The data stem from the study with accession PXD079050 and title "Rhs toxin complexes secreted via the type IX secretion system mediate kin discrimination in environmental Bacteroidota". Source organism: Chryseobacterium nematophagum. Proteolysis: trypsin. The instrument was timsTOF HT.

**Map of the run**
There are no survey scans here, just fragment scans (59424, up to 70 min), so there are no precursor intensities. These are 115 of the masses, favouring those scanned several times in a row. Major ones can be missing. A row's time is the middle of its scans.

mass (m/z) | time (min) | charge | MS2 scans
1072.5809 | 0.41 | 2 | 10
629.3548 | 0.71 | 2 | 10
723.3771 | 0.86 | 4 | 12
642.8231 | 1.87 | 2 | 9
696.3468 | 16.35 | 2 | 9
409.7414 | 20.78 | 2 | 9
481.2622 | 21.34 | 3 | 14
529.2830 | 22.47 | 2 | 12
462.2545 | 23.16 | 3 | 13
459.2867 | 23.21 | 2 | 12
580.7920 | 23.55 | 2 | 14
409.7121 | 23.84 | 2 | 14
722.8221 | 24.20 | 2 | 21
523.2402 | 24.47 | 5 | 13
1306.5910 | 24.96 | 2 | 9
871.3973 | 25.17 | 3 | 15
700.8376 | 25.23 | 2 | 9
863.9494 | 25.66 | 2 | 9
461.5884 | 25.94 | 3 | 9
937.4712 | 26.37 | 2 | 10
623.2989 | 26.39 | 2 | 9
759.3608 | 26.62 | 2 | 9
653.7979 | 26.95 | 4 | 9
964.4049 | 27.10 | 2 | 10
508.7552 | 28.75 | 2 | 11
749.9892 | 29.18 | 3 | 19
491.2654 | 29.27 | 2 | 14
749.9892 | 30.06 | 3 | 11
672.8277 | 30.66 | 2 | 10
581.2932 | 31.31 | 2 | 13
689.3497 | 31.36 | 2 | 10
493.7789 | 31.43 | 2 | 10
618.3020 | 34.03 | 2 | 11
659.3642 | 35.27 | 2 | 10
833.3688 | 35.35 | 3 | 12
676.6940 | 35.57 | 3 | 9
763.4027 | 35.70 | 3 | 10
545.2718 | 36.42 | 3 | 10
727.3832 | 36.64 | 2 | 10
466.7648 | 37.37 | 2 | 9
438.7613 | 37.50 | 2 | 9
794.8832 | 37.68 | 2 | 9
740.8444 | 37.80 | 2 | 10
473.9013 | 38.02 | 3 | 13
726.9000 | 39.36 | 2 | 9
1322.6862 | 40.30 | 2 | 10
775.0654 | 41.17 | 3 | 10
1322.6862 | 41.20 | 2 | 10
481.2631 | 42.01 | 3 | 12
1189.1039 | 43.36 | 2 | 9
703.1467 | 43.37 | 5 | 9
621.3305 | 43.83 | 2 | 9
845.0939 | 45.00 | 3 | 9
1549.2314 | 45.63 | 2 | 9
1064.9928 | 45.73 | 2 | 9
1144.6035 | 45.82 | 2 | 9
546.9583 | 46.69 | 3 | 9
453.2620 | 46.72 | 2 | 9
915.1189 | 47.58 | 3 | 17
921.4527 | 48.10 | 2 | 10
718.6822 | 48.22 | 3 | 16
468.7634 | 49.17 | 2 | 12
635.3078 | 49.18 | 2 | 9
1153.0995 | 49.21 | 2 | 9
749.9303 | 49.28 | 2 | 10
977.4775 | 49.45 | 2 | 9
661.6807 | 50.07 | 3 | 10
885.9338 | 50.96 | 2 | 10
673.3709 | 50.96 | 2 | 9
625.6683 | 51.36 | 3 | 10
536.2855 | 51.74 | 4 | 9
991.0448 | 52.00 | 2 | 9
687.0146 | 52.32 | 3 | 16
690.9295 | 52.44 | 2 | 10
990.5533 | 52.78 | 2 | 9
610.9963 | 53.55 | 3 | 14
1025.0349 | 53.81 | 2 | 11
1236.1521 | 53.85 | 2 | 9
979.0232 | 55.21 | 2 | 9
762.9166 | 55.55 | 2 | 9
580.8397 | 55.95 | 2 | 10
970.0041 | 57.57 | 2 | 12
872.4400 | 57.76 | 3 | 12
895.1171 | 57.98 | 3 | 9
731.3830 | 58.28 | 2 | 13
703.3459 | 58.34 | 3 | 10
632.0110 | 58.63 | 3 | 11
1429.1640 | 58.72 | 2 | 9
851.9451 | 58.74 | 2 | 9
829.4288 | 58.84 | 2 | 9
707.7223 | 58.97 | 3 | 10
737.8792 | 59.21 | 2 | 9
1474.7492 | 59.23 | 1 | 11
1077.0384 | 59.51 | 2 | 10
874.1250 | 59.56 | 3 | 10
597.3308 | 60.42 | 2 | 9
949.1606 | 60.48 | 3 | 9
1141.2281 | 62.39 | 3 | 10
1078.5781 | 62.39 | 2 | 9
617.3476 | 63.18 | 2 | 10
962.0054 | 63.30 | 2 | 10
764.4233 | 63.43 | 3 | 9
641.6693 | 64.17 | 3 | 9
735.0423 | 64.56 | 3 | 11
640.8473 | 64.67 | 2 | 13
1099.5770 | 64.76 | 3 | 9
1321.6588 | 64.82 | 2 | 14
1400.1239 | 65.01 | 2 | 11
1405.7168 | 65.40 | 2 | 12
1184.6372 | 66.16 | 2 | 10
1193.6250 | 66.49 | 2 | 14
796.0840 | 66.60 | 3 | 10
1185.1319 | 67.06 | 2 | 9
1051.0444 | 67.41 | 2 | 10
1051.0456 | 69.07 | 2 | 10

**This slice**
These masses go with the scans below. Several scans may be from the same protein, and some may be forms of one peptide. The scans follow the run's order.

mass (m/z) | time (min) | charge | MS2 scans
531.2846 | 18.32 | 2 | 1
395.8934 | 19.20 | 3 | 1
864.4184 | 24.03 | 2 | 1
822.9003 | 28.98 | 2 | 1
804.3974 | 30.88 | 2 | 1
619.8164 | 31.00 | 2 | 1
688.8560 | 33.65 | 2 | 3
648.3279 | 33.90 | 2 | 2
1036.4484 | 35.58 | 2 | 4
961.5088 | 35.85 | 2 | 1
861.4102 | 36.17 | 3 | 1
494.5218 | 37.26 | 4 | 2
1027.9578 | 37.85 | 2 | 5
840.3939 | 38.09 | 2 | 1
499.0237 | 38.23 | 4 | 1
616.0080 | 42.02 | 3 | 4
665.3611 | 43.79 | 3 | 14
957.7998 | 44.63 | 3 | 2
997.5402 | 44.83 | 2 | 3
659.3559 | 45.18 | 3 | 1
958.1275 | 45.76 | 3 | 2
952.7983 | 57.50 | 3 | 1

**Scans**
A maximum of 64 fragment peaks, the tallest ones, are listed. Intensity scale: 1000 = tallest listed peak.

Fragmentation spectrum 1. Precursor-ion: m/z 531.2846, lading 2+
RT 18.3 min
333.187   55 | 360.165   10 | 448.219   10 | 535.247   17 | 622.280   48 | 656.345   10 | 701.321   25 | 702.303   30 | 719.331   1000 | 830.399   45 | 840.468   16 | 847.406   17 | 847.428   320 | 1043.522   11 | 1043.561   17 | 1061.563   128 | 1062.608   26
Interpreted peaks:
333.187 → y3 +GTR
448.219 → y4 +D
535.247 → y5 +S
622.280 → y6 +S
719.331 → y7 +P
360.165 → y7(2+)
847.428 → y8 +K
701.321 → y7-H2O
702.303 → y7-NH3
830.399 → y8-NH3
1061.563 → p
Peptide: TIKPSSDGTR - 99%
Source protein: DUF1573 domain-containing protein (D1632_06425, A0A3M7LBB2)

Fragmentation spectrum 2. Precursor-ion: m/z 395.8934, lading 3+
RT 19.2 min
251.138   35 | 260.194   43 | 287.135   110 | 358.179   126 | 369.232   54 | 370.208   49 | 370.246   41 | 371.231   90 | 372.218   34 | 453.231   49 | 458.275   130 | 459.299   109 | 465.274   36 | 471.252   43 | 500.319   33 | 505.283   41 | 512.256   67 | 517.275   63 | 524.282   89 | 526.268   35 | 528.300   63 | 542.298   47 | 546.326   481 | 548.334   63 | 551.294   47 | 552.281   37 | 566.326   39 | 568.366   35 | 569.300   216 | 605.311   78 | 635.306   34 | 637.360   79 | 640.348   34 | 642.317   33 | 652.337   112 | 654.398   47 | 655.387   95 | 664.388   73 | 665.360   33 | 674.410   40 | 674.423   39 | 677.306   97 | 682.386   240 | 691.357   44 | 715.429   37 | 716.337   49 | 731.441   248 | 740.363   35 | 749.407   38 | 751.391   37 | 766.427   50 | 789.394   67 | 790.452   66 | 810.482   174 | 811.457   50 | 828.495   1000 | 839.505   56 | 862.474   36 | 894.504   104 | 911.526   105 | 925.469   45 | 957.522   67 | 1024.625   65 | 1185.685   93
Interpreted peaks:
260.194 → y2 +IK
459.299 → y4 +AQ
546.326 → y5 +S
674.423 → y6 +K
731.441 → y7 +G
828.495 → y8 +P
358.179 → b3 +PIM[Oxidation]
512.256 → b5 +PG
640.348 → b6 +K
370.246 → y3-H2O
371.231 → y3-NH3
810.482 → y8-H2O
811.457 → y8-NH3
957.522 → y9-H2O
862.474 → b9-CH4SO
287.135 → SAQ internal
370.208 → PGKS internal
Peptide: PIM[Oxidation]PGKSAQIK - 99%
Source protein: DUF1573 domain-containing protein (D1632_06425, A0A3M7LBB2)

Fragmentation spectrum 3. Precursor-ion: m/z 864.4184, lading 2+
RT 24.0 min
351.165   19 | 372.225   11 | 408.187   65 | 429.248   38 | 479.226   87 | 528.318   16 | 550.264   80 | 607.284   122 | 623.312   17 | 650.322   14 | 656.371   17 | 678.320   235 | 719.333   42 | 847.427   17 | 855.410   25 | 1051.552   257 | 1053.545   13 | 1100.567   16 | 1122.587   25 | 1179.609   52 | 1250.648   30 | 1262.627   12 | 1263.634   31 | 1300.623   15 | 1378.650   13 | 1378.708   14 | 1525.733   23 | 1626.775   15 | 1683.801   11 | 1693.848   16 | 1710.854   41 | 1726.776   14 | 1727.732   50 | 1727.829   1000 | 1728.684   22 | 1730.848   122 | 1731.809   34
Interpreted peaks:
719.333 → y7
847.427 → y8 +K
1100.567 → y11 +GT[Dehydrated]I
1263.634 → y12 +Y
1378.650 → y13 +D
1525.733 → y14 +F
1626.775 → y15 +T
623.312 → y12-H2O(2+)
855.410 → p-H2O(2+)
1727.829 → p
Peptide: TTFDYGT[Dehydrated]IKPSSDGTR - 35%
Source protein: DUF1573 domain-containing protein (D1632_06425, A0A3M7LBB2), if the peptide is right

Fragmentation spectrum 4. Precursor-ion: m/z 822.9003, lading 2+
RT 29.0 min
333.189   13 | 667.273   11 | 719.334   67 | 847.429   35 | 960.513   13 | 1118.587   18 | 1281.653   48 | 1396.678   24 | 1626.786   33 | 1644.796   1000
Compared with scan 1, this peptide measures about 583.23 Da heavier. Recurring here: that scan's y3, y7 and y8.
Interpreted peaks:
333.189 → y3 +GTR
719.334 → y7
847.429 → y8 +K
960.513 → y9 +I
1118.587 → y11 +GT
1281.653 → y12 +Y
1396.678 → y13 +D
667.273 → b6-H2O
1644.796 → p
Peptide: TFDYGTIKPSSDGTR - 99%
Source protein: DUF1573 domain-containing protein (D1632_06425, A0A3M7LBB2)

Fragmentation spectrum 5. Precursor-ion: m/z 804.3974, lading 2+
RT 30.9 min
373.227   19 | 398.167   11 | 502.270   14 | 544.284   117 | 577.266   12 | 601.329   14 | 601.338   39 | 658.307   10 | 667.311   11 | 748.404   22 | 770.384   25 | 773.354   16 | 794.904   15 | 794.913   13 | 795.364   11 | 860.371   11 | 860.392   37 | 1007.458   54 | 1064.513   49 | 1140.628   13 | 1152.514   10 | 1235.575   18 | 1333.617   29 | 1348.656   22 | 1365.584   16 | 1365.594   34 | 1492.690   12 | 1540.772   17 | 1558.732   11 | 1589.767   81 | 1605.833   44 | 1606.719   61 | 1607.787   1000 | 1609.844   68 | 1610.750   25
Interpreted peaks:
544.284 → y5
773.354 → y7 +ND
860.392 → y8 +S
1007.458 → y9 +F
1235.575 → y11 +EV
1348.656 → y12 +I
373.227 → b3 +KMI
502.270 → b4 +E
601.338 → b5 +V
748.404 → b6 +F
1064.513 → b9 +SND
1607.787 → p
398.167 → NDPA internal
Peptide: KMIEVFSNDPANSR - 99%
Source protein: DUF1573 domain-containing protein (D1632_06425, A0A3M7LBB2)

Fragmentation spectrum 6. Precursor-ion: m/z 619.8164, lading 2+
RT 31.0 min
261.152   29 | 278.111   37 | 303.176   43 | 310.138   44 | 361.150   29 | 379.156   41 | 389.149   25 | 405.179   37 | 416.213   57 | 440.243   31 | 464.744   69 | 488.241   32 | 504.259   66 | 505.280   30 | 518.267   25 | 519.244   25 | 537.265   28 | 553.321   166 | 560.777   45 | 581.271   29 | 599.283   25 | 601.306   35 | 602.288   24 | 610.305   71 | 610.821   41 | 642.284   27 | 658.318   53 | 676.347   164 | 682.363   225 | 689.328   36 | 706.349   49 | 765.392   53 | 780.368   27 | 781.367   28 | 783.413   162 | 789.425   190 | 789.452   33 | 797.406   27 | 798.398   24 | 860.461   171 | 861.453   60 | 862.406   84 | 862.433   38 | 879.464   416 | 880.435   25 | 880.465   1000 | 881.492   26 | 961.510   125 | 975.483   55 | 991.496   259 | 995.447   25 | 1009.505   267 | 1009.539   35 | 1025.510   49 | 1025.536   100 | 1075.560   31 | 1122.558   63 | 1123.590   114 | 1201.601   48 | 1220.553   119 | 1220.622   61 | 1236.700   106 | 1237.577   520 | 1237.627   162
Interpreted peaks:
261.152 → y2 +NK
505.280 → y4 +PF
676.347 → y6 +NG
789.425 → y7 +I
860.461 → y8 +A
961.510 → y9 +T
1075.560 → y10 +N
278.111 → b2 +YN
379.156 → b3 +T
488.241 → y4-NH3
361.150 → b3-H2O
Peptide: YNTAINGPFNK - 90%
Source protein: DUF1573 domain-containing protein (D1632_06425, A0A3M7LBB2)

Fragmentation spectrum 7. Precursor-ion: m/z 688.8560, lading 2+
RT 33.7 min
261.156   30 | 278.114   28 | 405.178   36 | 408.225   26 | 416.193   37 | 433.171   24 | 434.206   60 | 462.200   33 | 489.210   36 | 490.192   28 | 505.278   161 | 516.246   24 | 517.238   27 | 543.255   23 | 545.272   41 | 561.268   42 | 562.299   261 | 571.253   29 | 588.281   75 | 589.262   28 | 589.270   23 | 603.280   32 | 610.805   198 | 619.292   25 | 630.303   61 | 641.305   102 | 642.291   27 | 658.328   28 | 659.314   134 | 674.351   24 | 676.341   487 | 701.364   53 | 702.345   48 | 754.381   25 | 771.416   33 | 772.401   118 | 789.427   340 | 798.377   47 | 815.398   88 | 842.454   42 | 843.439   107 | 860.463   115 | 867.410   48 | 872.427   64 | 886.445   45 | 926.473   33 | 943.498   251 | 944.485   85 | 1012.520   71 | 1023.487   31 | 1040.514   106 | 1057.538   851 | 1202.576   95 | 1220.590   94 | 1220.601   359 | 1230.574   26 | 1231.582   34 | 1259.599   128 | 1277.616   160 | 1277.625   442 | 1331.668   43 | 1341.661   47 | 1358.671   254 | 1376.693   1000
Relative to scan 6, this peptide measures about 138.08 Da heavier. Shared peaks include scan 6's y2, y4, y6, y7 and y8. Moved by the same mass: that scan's b3 to 517.238 (b5 here).
Interpreted peaks:
261.156 → y2 +NK
408.225 → y3 +F
505.278 → y4 +P
562.299 → y5 +G
676.341 → y6 +N
789.427 → y7 +I
860.463 → y8 +A
943.498 → y9 +T[Dehydrated]
1057.538 → y10 +N
1220.601 → y11 +Y
610.805 → y11(2+)
1277.625 → y12 +G
434.206 → b4
517.238 → b5 +T[Dehydrated]
588.281 → b6 +A
701.364 → b7 +I
815.398 → b8 +N
872.427 → b9 +G
1230.574 → b12 +PFN
545.272 → y5-NH3
659.314 → y6-NH3
772.401 → y7-NH3
843.439 → y8-NH3
926.473 → y9-NH3
1040.514 → y10-NH3
1259.599 → y12-H2O
630.303 → y12-H2O(2+)
416.193 → b4-H2O
571.253 → b6-NH3
798.377 → b8-NH3
1376.693 → p
278.114 → YN internal
1231.582 → b12 13C
Peptide: VGYNT[Dehydrated]AINGPFNK - 90%
Source protein: DUF1573 domain-containing protein (D1632_06425, A0A3M7LBB2)

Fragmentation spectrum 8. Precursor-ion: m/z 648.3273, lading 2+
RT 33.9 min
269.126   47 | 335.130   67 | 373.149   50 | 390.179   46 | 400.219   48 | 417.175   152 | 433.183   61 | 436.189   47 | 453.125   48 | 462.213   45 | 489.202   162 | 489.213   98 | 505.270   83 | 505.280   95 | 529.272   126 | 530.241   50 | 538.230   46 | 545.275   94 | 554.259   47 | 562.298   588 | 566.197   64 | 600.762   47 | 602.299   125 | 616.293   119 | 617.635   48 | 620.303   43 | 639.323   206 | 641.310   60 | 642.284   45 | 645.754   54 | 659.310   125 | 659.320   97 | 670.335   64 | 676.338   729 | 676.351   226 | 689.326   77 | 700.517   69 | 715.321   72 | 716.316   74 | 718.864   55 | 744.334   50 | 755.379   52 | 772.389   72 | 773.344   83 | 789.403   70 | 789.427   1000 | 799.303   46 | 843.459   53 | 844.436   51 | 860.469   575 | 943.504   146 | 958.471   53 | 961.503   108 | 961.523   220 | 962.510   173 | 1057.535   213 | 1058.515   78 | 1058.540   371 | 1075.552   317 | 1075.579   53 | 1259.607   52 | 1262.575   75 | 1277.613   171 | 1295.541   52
Compared with scan 6, the neutral mass is about 57.02 Da heavier. Recurring here: scan 6's y4, y6, y7, y8, y9 and y10. Shifted by that mass: scan 6's b2 to 335.130 (b3 here), b3 to 436.189 (b4 here).
Interpreted peaks:
505.280 → y4
562.298 → y5 +G
676.338 → y6 +N
789.427 → y7 +I
860.469 → y8 +A
961.503 → y9 +T
1075.552 → y10 +N
335.130 → b3 +GYN
436.189 → b4 +T
620.303 → b6 +AI
545.275 → y5-NH3
659.310 → y6-NH3
772.389 → y7-NH3
943.504 → y9-H2O
1057.535 → y10-H2O
1058.515 → y10-NH3
529.272 → y10-H2O(2+)
489.213 → b5-H2O
602.299 → b6-H2O
773.344 → b8-H2O
639.323 → p-H2O(2+)
269.126 → NGP internal
400.219 → NTAI internal
Peptide: GYNTAINGPFNK - 99%
Source protein: DUF1573 domain-containing protein (D1632_06425, A0A3M7LBB2)

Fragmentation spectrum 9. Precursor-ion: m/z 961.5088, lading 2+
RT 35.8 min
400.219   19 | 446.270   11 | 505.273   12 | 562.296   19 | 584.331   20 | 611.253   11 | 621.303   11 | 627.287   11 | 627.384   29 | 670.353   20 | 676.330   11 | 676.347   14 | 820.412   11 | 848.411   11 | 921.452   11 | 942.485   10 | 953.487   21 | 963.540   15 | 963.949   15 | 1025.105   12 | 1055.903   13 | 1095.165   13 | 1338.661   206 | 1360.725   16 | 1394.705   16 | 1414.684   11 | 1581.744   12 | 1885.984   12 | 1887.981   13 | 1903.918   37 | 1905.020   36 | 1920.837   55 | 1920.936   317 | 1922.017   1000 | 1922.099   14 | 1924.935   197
Compared with scan 8, the neutral mass is about 626.36 Da heavier. Recurring here: that scan's y4, y5 and y6.
Interpreted peaks:
505.273 → y4
562.296 → y5 +G
676.347 → y6 +N
1394.705 → y13
400.219 → b4
627.384 → b6 +KV
1360.725 → b13
1922.017 → p
Peptide: SAQIKVGYNTAINGPFNK - 90%
Source protein: DUF1573 domain-containing protein (D1632_06425, A0A3M7LBB2)

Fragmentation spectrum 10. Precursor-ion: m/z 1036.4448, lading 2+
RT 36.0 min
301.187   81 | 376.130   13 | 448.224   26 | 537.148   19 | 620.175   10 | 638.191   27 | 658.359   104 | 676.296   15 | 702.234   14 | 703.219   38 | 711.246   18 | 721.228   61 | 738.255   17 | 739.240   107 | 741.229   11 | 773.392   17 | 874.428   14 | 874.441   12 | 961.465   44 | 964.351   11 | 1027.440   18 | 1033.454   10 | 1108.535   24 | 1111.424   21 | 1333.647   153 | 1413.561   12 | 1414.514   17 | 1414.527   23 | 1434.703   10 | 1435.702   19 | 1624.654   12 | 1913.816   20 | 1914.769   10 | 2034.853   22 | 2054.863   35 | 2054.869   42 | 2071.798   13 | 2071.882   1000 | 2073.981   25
Interpreted peaks: nothing assigned
Peptide: unassigned

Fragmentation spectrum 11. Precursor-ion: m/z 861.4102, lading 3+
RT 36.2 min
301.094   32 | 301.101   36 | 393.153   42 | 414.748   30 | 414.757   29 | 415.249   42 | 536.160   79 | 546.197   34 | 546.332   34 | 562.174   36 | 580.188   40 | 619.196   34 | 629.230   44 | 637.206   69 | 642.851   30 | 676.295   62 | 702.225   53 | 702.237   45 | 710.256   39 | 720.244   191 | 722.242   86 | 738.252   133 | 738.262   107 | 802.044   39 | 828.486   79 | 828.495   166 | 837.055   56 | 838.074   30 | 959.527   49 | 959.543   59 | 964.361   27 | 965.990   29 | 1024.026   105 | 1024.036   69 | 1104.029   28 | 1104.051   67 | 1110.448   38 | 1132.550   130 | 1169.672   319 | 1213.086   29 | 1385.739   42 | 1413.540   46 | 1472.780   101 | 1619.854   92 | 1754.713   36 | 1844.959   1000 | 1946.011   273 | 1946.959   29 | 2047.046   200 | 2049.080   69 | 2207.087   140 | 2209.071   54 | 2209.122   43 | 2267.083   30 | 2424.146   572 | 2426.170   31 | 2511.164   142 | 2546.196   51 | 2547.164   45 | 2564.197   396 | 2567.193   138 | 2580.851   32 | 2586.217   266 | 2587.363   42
Against scan 2, the neutral mass is about 1396.55 Da heavier. The peaks in common include scan 2's y5 and y8. Moved by the same mass: that scan's b3 to 1754.713 (b16 here).
Interpreted peaks:
546.332 → y5
828.495 → y8 +PGK
414.748 → y8(2+)
959.527 → y9 +M
1169.672 → y11 +PI
642.851 → y12(2+) +D
1385.739 → y13 +T
1472.780 → y14 +S
1619.854 → y15 +F
1844.959 → y17 +PQ
1946.011 → y18 +T
2047.046 → y19 +T
1024.026 → y19(2+)
2207.087 → y20 +C[Carbamidomethyl]
1104.051 → y20(2+)
1132.550 → y21(2+) +G
2424.146 → y22 +C[Carbamidomethyl]
2511.164 → y23 +S
536.160 → b5
637.206 → b6 +T
738.252 → b7 +T
1110.448 → b10 +PQF
1413.540 → b13 +STD
1754.713 → b16 +PIM
301.094 → b3-H2O
619.196 → b6-H2O
720.244 → b7-H2O
710.256 → a7
676.295 → PQFSTD internal
Peptide: ASC[Carbamidomethyl]GC[Carbamidomethyl]TTPQFSTDPIMPGKSAQIK - 99%
Source protein: DUF1573 domain-containing protein (D1632_06425, A0A3M7LBB2)

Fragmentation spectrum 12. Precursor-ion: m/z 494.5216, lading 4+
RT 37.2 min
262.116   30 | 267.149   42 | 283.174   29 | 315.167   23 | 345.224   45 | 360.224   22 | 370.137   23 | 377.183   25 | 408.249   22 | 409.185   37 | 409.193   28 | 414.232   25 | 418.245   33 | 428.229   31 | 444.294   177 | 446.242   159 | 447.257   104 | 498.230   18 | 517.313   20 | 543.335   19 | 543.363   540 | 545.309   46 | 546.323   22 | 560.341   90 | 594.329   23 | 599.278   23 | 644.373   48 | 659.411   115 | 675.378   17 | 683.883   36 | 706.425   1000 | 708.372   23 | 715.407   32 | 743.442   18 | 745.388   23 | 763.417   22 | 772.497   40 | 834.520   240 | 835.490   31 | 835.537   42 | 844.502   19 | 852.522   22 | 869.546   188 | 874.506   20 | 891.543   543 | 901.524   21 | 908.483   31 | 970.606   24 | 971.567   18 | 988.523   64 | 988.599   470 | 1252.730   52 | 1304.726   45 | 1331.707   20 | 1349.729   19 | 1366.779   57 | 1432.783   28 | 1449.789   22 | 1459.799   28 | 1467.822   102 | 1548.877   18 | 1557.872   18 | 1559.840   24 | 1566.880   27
Interpreted peaks:
360.224 → y3 +NVK
447.257 → y4 +S
560.341 → y5 +L
659.411 → y6 +V
772.497 → y7 +L
869.546 → y8 +P
1252.730 → y12
418.245 → y12(3+)
1366.779 → y13 +N
683.883 → y13(2+)
1467.822 → y14 +T
1566.880 → y15 +V
409.185 → b3 +FFN
708.372 → b13(2+)
852.522 → y8-NH3
1349.729 → y13-NH3
675.378 → y13-NH3(2+)
1449.789 → y14-H2O
1548.877 → y15-H2O
267.149 → a2
315.167 → NVT internal
370.137 → NT[Dehydrated]GD internal
414.232 → VLSN internal
Peptide: FFNVTNT[Dehydrated]GDKPLVLSNVK - 55% or FFNVTNTGD[Dehydrated]KPLVLSNVK - 35%
Localization is not certain.
Source protein: DUF1573 domain-containing protein (D1632_06425, A0A3M7LBB2)

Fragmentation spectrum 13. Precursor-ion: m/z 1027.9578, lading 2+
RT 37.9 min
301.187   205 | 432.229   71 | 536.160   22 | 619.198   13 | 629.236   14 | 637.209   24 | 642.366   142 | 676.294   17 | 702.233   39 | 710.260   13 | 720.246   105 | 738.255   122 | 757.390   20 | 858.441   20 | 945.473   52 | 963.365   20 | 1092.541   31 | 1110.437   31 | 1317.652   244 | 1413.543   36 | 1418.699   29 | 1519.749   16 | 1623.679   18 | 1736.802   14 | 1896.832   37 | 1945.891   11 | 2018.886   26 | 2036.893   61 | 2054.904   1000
Relative to scan 11, this peptide measures about 527.31 Da lighter. Recurring here: scan 11's b5, b6, b7, b10 and b13. Moved by the same mass: scan 11's y8 to 301.187 (y3 here), y9 to 432.229 (y4 here), y11 to 642.366 (y6 here), y13 to 858.441 (y8 here), y14 to 945.473 (y9 here).
Interpreted peaks:
301.187 → y3 +PGK
432.229 → y4 +M
642.366 → y6 +PI
757.390 → y7 +D
858.441 → y8 +T
945.473 → y9 +S
1092.541 → y10 +F
1317.652 → y12 +PQ
1418.699 → y13 +T
1519.749 → y14 +T
1736.802 → y16 +GC[Carbamidomethyl]
1896.832 → y17 +C[Carbamidomethyl]
536.160 → b5
637.209 → b6 +T
738.255 → b7 +T
963.365 → b9 +PQ
1110.437 → b10 +F
1413.543 → b13 +STD
1623.679 → b15 +PI
619.198 → b6-H2O
720.246 → b7-H2O
710.260 → a7
2054.904 → p
676.294 → PQFSTD internal
Peptide: ASC[Carbamidomethyl]GC[Carbamidomethyl]TTPQFSTDPIMPGK - 99%
Source protein: DUF1573 domain-containing protein (D1632_06425, A0A3M7LBB2)

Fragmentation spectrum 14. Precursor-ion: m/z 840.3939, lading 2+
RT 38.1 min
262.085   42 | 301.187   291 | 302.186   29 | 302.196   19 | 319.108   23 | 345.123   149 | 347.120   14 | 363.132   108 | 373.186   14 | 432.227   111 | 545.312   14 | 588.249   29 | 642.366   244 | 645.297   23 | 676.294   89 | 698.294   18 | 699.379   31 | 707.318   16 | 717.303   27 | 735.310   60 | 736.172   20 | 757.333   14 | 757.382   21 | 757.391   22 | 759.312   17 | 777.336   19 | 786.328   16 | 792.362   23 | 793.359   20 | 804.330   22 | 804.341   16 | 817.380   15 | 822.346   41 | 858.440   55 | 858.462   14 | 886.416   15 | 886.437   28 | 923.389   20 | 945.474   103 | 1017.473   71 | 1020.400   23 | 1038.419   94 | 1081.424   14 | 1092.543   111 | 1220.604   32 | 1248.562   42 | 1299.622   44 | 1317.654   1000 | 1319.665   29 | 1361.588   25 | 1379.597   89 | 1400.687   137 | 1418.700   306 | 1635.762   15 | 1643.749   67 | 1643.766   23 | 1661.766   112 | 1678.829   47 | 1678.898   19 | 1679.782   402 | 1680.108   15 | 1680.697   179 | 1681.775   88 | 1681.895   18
Against scan 13, this peptide measures about 375.13 Da lighter. Recurring here: that scan's y4, y6, y7, y8, y9, y10, y12 and y13. Moved by the same mass: that scan's b6 to 262.085 (b2 here), b7 to 363.132 (b3 here), b9 to 588.249 (b5 here), b10 to 735.310 (b6 here), b13 to 1038.419 (b9 here).
Interpreted peaks:
301.187 → y3 +PGK
432.227 → y4 +M
545.312 → y5 +I
642.366 → y6 +P
757.391 → y7 +D
858.440 → y8 +T
945.474 → y9 +S
1092.543 → y10 +F
1220.604 → y11 +Q
1317.654 → y12 +P
1418.700 → y13 +T
262.085 → b2 +C[Carbamidomethyl]T
363.132 → b3 +T
588.249 → b5 +PQ
735.310 → b6 +F
822.346 → b7 +S
923.389 → b8 +T
1038.419 → b9 +D
1248.562 → b11 +PI
1379.597 → b12 +M
1400.687 → y13-H2O
345.123 → b3-H2O
717.303 → b6-H2O
804.330 → b7-H2O
1020.400 → b9-H2O
1361.588 → b12-H2O
707.318 → a6
1679.782 → p
373.186 → PQF internal
676.294 → PQFSTD internal
Peptide: C[Carbamidomethyl]TTPQFSTDPIMPGK - 99%
Source protein: DUF1573 domain-containing protein (D1632_06425, A0A3M7LBB2)

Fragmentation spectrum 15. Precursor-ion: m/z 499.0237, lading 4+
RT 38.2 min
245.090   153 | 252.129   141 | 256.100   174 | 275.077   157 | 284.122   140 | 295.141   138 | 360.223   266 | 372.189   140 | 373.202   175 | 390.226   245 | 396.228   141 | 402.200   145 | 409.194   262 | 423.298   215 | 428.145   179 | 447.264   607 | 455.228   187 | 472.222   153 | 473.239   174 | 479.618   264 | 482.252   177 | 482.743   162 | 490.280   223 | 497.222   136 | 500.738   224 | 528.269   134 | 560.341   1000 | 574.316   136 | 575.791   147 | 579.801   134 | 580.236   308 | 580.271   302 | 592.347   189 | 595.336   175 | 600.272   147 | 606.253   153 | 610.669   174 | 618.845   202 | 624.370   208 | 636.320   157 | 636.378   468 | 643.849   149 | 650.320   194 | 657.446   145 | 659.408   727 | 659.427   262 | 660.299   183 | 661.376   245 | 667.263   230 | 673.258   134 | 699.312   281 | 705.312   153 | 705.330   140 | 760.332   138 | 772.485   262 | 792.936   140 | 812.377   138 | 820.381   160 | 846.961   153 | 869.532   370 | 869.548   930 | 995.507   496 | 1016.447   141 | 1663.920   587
Interpreted peaks:
360.223 → y3 +NVK
447.264 → y4 +S
560.341 → y5 +L
659.408 → y6 +V
772.485 → y7 +L
869.548 → y8 +P
792.936 → y15(2+)
295.141 → b2 +FF
409.194 → b3 +N
705.330 → b6-H2O
402.200 → TGDK internal
423.298 → PLVL internal
624.370 → PLVLSN internal
Peptide: FFNVTNTGDKPLVLSNVK - 90%
Source protein: DUF1573 domain-containing protein (D1632_06425, A0A3M7LBB2)

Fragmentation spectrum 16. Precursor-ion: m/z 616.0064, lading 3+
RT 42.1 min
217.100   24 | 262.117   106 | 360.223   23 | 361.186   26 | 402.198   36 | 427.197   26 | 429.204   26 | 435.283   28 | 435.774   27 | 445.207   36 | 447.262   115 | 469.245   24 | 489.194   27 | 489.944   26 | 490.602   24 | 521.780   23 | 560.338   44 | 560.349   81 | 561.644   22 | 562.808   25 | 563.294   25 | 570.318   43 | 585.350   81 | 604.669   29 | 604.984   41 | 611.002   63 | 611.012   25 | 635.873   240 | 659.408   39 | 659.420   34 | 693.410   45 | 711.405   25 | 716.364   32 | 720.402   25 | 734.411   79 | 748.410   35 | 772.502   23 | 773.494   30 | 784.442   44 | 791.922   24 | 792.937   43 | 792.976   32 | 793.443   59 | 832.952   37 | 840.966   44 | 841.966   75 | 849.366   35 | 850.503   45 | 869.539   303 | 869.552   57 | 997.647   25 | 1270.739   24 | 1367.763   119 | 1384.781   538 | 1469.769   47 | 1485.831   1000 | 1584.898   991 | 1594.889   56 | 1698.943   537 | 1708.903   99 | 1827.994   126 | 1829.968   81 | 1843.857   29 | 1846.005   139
Compared with scan 15, this peptide measures about 147.07 Da lighter. Shared peaks include that scan's y3, y4, y5, y6, y7, y8 and y15(2+).
Interpreted peaks:
360.223 → y3 +NVK
447.262 → y4 +S
560.338 → y5 +L
659.408 → y6 +V
772.502 → y7 +L
869.552 → y8 +P
435.283 → y8(2+)
997.647 → y9 +K
585.350 → y11(2+) +GD
1270.739 → y12 +T
635.873 → y12(2+)
1384.781 → y13 +N
1485.831 → y14 +T
1584.898 → y15 +V
792.937 → y15(2+)
1698.943 → y16 +N
262.117 → b2 +FN
361.186 → b3 +V
849.366 → b8
1367.763 → y13-NH3
734.411 → y14-H2O(2+)
784.442 → y15-NH3(2+)
840.966 → y16-H2O(2+)
445.207 → b4-NH3
1469.769 → b14-NH3
791.922 → b15-H2O(2+)
1846.005 → p
402.198 → TGDK internal
793.443 → y15(2+) 13C
Peptide: FNVTNTGDKPLVLSNVK - 99%
Source protein: DUF1573 domain-containing protein (D1632_06425, A0A3M7LBB2)

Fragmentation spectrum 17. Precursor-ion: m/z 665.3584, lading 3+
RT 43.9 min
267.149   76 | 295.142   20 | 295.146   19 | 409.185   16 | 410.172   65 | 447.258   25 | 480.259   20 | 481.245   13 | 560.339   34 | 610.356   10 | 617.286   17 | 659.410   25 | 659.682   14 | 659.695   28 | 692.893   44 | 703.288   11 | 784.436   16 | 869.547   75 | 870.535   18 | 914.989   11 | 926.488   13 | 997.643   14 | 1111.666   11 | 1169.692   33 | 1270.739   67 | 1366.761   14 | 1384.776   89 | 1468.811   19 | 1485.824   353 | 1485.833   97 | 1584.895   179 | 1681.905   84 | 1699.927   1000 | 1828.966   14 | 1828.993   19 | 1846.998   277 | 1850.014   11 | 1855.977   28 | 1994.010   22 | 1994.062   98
Compared with scan 15, the neutral mass is about 0.99 Da heavier. The peaks in common include that scan's b2, y4, y5, y6 and y8. Shifted by that mass: scan 15's b3 to 410.172.
Interpreted peaks:
447.258 → y4
560.339 → y5 +L
659.410 → y6 +V
869.547 → y8 +PL
997.643 → y9 +K
1169.692 → y11 +GD
1270.739 → y12 +T
1384.776 → y13 +N
692.893 → y13(2+)
1485.824 → y14 +T
1584.895 → y15 +V
1699.927 → y16 +N[Deamidated]
1846.998 → y17 +F
295.146 → b2 +FF
410.172 → b3 +N[Deamidated]
1366.761 → y13-H2O
1468.811 → y14-NH3
784.436 → y15-NH3(2+)
1681.905 → y16-H2O
1828.993 → y17-H2O
914.989 → y17-H2O(2+)
267.149 → a2
659.682 → p-NH3(3+)
1994.062 → p
Peptide: FFN[Deamidated]VTNTGDKPLVLSNVK - 95%
Source protein: DUF1573 domain-containing protein (D1632_06425, A0A3M7LBB2)

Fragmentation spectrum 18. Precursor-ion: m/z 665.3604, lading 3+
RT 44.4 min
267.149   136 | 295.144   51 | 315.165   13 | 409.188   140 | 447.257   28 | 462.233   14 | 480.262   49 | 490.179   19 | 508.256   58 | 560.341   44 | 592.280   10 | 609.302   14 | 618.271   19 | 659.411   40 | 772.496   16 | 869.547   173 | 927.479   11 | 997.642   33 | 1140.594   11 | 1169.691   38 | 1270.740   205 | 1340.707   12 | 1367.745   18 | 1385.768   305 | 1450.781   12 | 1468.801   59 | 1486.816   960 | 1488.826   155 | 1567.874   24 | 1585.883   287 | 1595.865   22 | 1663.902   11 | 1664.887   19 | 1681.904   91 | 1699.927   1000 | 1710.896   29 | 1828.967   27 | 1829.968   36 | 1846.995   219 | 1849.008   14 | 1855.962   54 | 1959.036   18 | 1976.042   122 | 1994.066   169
Same precursor as scan 17 and at about the same time. A modification may sit on another residue here, which would move the fragments between the two sites. Shared peaks include scan 17's y5, y6, y8, y9, y11, y12, y16 and y17.
Interpreted peaks:
447.257 → y4
560.341 → y5 +L
659.411 → y6 +V
772.496 → y7 +L
869.547 → y8 +P
997.642 → y9 +K
1169.691 → y11 +GD
1270.740 → y12 +T
1385.768 → y13 +N[Deamidated]
1486.816 → y14 +T
1585.883 → y15 +V
1699.927 → y16 +N
1846.995 → y17 +F
295.144 → b2 +FF
409.188 → b3 +N
508.256 → b4 +V
609.302 → b5 +T
1367.745 → y13-H2O
1468.801 → y14-H2O
1567.874 → y15-H2O
1681.904 → y16-H2O
592.280 → b5-NH3
267.149 → a2
480.262 → a4
1994.066 → p
315.165 → NVT internal
462.233 → FNVT internal
Peptide: FFNVTN[Deamidated]TGDKPLVLSNVK - 99%
Source protein: DUF1573 domain-containing protein (D1632_06425, A0A3M7LBB2)

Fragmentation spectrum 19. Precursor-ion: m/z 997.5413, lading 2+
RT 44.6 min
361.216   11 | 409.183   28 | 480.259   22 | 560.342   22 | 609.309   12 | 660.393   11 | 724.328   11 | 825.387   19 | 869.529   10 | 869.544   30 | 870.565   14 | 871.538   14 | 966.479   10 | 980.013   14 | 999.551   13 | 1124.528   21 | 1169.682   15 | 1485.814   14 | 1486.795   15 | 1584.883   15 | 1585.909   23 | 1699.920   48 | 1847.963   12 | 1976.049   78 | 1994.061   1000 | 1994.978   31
The same neutral mass as scan 18, at another charge and at about the same time. Recurring here: that scan's b3, b5, y5, y8, y11, y14, y15 and y16.
Interpreted peaks:
560.342 → y5
869.544 → y8 +PLV
1169.682 → y11 +GDK
1486.795 → y14 +TN[Deamidated]T
1585.909 → y15 +V
1699.920 → y16 +N
409.183 → b3 +FFN
609.309 → b5 +VT
724.328 → b6 +N[Deamidated]
825.387 → b7 +T
1847.963 → b17
1994.061 → p
Peptide: FFNVTN[Deamidated]TGDKPLVLSNVK - 75% or FFN[Deamidated]VTNTGDKPLVLSNVK - 15%
Localization is not certain.
Source protein: DUF1573 domain-containing protein (D1632_06425, A0A3M7LBB2)

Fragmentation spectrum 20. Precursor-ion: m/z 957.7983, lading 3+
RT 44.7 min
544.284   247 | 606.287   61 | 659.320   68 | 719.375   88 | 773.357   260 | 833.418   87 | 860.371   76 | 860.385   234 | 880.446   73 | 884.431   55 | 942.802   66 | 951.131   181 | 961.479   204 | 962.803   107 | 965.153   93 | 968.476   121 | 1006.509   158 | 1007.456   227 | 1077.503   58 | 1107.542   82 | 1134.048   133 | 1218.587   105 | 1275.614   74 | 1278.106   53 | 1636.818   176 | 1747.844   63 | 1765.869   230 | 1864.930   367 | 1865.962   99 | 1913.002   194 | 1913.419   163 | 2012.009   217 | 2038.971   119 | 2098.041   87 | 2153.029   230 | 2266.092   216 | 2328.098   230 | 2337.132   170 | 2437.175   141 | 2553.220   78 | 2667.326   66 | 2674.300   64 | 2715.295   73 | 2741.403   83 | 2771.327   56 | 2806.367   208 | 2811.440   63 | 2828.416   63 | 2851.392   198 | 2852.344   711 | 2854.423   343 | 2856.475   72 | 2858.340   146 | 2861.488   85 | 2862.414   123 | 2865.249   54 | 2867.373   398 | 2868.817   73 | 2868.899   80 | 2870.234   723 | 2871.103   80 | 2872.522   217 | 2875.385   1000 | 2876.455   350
Against scan 5, this peptide measures about 1263.59 Da heavier. The peaks in common include that scan's y5, y7, y8 and y9. Moved by the same mass: scan 5's b3 to 1636.818 (b15 here), b4 to 1765.869 (b16 here), b5 to 1864.930 (b17 here), b6 to 2012.009 (b18 here), b9 to 2328.098 (b21 here).
Interpreted peaks:
544.284 → y5
659.320 → y6 +D
773.357 → y7 +N
860.385 → y8 +S
1007.456 → y9 +F
2038.971 → y18
2153.029 → y19 +N
2266.092 → y20 +I
2337.132 → y21 +A
2715.295 → y24 +YNT
606.287 → b6
719.375 → b7 +I
833.418 → b8 +N
1636.818 → b15
1765.869 → b16 +E
1864.930 → b17 +V
2012.009 → b18 +F
1006.509 → b18(2+)
2328.098 → b21 +SND
1747.844 → b16-H2O
Peptide: VGYNTAINGPFNKM[Oxidation]IEVFSNDPANSR - 90%
Source protein: DUF1573 domain-containing protein (D1632_06425, A0A3M7LBB2)

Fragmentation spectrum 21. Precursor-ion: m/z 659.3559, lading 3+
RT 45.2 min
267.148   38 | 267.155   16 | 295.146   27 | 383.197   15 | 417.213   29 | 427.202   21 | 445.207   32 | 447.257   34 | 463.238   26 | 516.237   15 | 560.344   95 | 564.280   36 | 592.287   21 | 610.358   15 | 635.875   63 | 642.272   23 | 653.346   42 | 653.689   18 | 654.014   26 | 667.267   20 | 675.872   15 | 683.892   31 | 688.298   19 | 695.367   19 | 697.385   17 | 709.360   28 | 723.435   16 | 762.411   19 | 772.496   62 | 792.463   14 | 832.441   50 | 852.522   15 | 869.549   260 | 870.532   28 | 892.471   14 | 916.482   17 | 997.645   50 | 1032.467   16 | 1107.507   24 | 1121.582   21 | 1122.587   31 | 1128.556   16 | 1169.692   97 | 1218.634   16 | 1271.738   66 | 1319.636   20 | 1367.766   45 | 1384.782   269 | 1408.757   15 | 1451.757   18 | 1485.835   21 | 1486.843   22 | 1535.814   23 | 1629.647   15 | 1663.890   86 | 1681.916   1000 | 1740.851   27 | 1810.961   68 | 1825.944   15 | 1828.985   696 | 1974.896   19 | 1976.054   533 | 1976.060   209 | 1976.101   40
Relative to scan 15, this peptide measures about 17.02 Da lighter. Shared peaks include scan 15's b2, y4, y5, y7 and y8.
Interpreted peaks:
447.257 → y4
560.344 → y5 +L
772.496 → y7 +LV
869.549 → y8 +P
997.645 → y9 +K
1169.692 → y11 +GD
635.875 → y12(2+) +T
1384.782 → y13 +N
1485.835 → y14 +T
1681.916 → y16 +N[Ammonia-loss]V
1828.985 → y17 +F
295.146 → b2 +FF
1107.507 → b10
852.522 → y8-NH3
1367.766 → y13-NH3
683.892 → y13-H2O(2+)
1810.961 → y17-H2O
267.148 → a2
653.346 → p-H2O(3+)
1976.054 → p
445.207 → FN[Ammonia-loss]VT internal
1486.843 → y14 13C
Peptide: FFN[Ammonia-loss]VTNTGDKPLVLSNVK - 70%
Source protein: DUF1573 domain-containing protein (D1632_06425, A0A3M7LBB2), if the peptide is right

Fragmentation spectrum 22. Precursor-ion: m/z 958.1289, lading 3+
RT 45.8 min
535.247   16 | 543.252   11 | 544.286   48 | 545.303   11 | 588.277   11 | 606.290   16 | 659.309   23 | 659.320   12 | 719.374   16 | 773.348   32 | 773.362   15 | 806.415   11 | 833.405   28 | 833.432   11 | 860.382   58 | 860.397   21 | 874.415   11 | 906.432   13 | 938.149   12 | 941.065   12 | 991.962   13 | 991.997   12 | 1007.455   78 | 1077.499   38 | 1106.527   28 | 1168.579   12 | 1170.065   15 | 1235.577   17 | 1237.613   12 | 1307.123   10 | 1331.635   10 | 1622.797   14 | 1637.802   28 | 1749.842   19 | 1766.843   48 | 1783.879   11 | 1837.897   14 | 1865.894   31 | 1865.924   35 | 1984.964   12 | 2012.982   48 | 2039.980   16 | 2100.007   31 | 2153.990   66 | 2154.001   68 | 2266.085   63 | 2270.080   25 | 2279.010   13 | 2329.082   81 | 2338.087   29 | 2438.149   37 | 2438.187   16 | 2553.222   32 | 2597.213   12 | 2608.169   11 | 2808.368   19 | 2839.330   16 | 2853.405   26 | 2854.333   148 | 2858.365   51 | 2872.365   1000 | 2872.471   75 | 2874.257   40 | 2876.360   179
Against scan 20, this peptide measures about 0.99 Da heavier. The peaks in common include that scan's b6, b7, b8, y5, y6, y7, y8 and y9. Shifted by that mass: that scan's b15 to 1637.802, b16 to 1766.843, b17 to 1865.924, b18 to 2012.982, b21 to 2329.082.
Interpreted peaks:
544.286 → y5
659.309 → y6 +D
773.348 → y7 +N
860.382 → y8 +S
1007.455 → y9 +F
1106.527 → y10 +V
1235.577 → y11 +E
991.962 → y17(2+)
2039.980 → y18 +G
2153.990 → y19 +N
1077.499 → y19(2+)
2338.087 → y21 +AI
2553.222 → y23 +NT
535.247 → b5
606.290 → b6 +A
719.374 → b7 +I
833.405 → b8 +N
1637.802 → b15
1766.843 → b16 +E
1865.924 → b17 +V
2012.982 → b18 +F
2100.007 → b19 +S
2329.082 → b21 +ND
1331.635 → y12-NH3
588.277 → b6-H2O
1749.842 → b16-NH3
2872.365 → p
Peptide: VGYNTAINGPFN[Deamidated]KM[Oxidation]IEVFSNDPANSR - 85% or VGYNTAIN[Deamidated]GPFNKM[Oxidation]IEVFSNDPANSR - 5%
Localization is not certain.
Source protein: DUF1573 domain-containing protein (D1632_06425, A0A3M7LBB2)

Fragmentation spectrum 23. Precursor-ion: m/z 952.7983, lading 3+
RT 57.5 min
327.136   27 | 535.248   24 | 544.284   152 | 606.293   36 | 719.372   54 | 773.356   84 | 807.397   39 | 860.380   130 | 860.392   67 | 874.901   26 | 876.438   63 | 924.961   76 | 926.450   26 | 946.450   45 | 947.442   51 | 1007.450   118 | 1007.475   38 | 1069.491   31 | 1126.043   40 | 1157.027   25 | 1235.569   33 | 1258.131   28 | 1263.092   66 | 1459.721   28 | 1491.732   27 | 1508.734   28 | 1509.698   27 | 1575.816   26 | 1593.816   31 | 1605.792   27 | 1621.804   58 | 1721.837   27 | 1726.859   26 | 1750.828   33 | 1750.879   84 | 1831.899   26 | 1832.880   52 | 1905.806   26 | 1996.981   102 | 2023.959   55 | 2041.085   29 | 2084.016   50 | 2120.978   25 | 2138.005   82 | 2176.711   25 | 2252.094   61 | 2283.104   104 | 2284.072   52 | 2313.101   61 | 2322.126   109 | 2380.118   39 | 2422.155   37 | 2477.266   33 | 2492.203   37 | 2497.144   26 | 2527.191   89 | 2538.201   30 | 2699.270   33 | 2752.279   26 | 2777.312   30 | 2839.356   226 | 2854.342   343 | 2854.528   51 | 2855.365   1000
Compared with scan 22, the neutral mass is about 15.99 Da lighter. Shared peaks include scan 22's b5, b6, b7, y5, y7, y8, y9 and y11. Moved by the same mass: that scan's b15 to 1621.804, b16 to 1750.828, b18 to 1996.981, b19 to 2084.016, b21 to 2313.101.
Interpreted peaks:
544.284 → y5
773.356 → y7 +ND
860.380 → y8 +S
1007.450 → y9 +F
1235.569 → y11 +EV
1721.837 → y15
2138.005 → y19
1069.491 → y19(2+)
1126.043 → y20(2+) +I
2322.126 → y21 +A
535.248 → b5
606.293 → b6 +A
719.372 → b7 +I
1508.734 → b14
1621.804 → b15 +I
1750.828 → b16 +E
1996.981 → b18 +VF
2084.016 → b19 +S
2313.101 → b21 +ND
1157.027 → b21(2+)
926.450 → y16-NH3(2+)
2120.978 → y19-NH3
1831.899 → b17-H2O
1832.880 → b17-NH3
1593.816 → a15
Peptide: VGYNTAIN[Deamidated]GPFNKMIEVFSNDPANSR - 55% or VGYNTAINGPFN[Deamidated]KMIEVFSNDPANSR - 25%
Localization is not certain.
Source protein: DUF1573 domain-containing protein (D1632_06425, A0A3M7LBB2), if the peptide is right

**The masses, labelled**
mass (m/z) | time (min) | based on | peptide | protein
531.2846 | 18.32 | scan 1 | TIKPSSDGTR | DUF1573 domain-containing protein (A0A3M7LBB2)
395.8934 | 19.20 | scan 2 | PIM[Oxidation]PGKSAQIK | DUF1573 domain-containing protein (A0A3M7LBB2)
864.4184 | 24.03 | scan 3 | TTFDYGT[Dehydrated]IKPSSDGTR (only a guess) | DUF1573 domain-containing protein (A0A3M7LBB2), if the peptide is right
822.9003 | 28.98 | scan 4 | TFDYGTIKPSSDGTR | DUF1573 domain-containing protein (A0A3M7LBB2)
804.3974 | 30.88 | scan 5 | KMIEVFSNDPANSR | DUF1573 domain-containing protein (A0A3M7LBB2)
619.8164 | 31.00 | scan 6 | YNTAINGPFNK | DUF1573 domain-containing protein (A0A3M7LBB2)
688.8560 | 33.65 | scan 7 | VGYNT[Dehydrated]AINGPFNK | DUF1573 domain-containing protein (A0A3M7LBB2)
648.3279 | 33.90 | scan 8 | GYNTAINGPFNK | DUF1573 domain-containing protein (A0A3M7LBB2)
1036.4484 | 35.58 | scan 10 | unknown | -
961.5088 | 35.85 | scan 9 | SAQIKVGYNTAINGPFNK | DUF1573 domain-containing protein (A0A3M7LBB2)
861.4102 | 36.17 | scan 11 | ASC[Carbamidomethyl]GC[Carbamidomethyl]TTPQFSTDPIMPGKSAQIK | DUF1573 domain-containing protein (A0A3M7LBB2)
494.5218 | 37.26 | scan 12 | FFNVTNT[Dehydrated]GDKPLVLSNVK (site uncertain) | DUF1573 domain-containing protein (A0A3M7LBB2)
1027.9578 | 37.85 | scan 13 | ASC[Carbamidomethyl]GC[Carbamidomethyl]TTPQFSTDPIMPGK | DUF1573 domain-containing protein (A0A3M7LBB2)
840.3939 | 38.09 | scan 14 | C[Carbamidomethyl]TTPQFSTDPIMPGK | DUF1573 domain-containing protein (A0A3M7LBB2)
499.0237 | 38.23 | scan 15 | FFNVTNTGDKPLVLSNVK | DUF1573 domain-containing protein (A0A3M7LBB2)
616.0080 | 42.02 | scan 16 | FNVTNTGDKPLVLSNVK | DUF1573 domain-containing protein (A0A3M7LBB2)
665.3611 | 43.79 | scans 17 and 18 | FFNVTN[Deamidated]TGDKPLVLSNVK | DUF1573 domain-containing protein (A0A3M7LBB2)
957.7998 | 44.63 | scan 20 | VGYNTAINGPFNKM[Oxidation]IEVFSNDPANSR | DUF1573 domain-containing protein (A0A3M7LBB2)
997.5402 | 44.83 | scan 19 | FFNVTN[Deamidated]TGDKPLVLSNVK (site uncertain) | DUF1573 domain-containing protein (A0A3M7LBB2)
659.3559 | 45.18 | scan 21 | FFN[Ammonia-loss]VTNTGDKPLVLSNVK (uncertain) | DUF1573 domain-containing protein (A0A3M7LBB2), if the peptide is right
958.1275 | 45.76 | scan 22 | VGYNTAINGPFN[Deamidated]KM[Oxidation]IEVFSNDPANSR (site uncertain) | DUF1573 domain-containing protein (A0A3M7LBB2)
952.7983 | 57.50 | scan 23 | VGYNTAIN[Deamidated]GPFNKMIEVFSNDPANSR (uncertain) | DUF1573 domain-containing protein (A0A3M7LBB2), if the peptide is right

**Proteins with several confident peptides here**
- Scans 1, 2, 4, 5, 6, 7, 8, 9, 11, 12, 13, 14, 15, 16, 17, 18, 19, 20 and 22: 14 peptides of DUF1573 domain-containing protein (D1632_06425, A0A3M7LBB2). These scans cover residues 28-110 of its 149 residues. Scans 3, 21 and 23 may belong here too.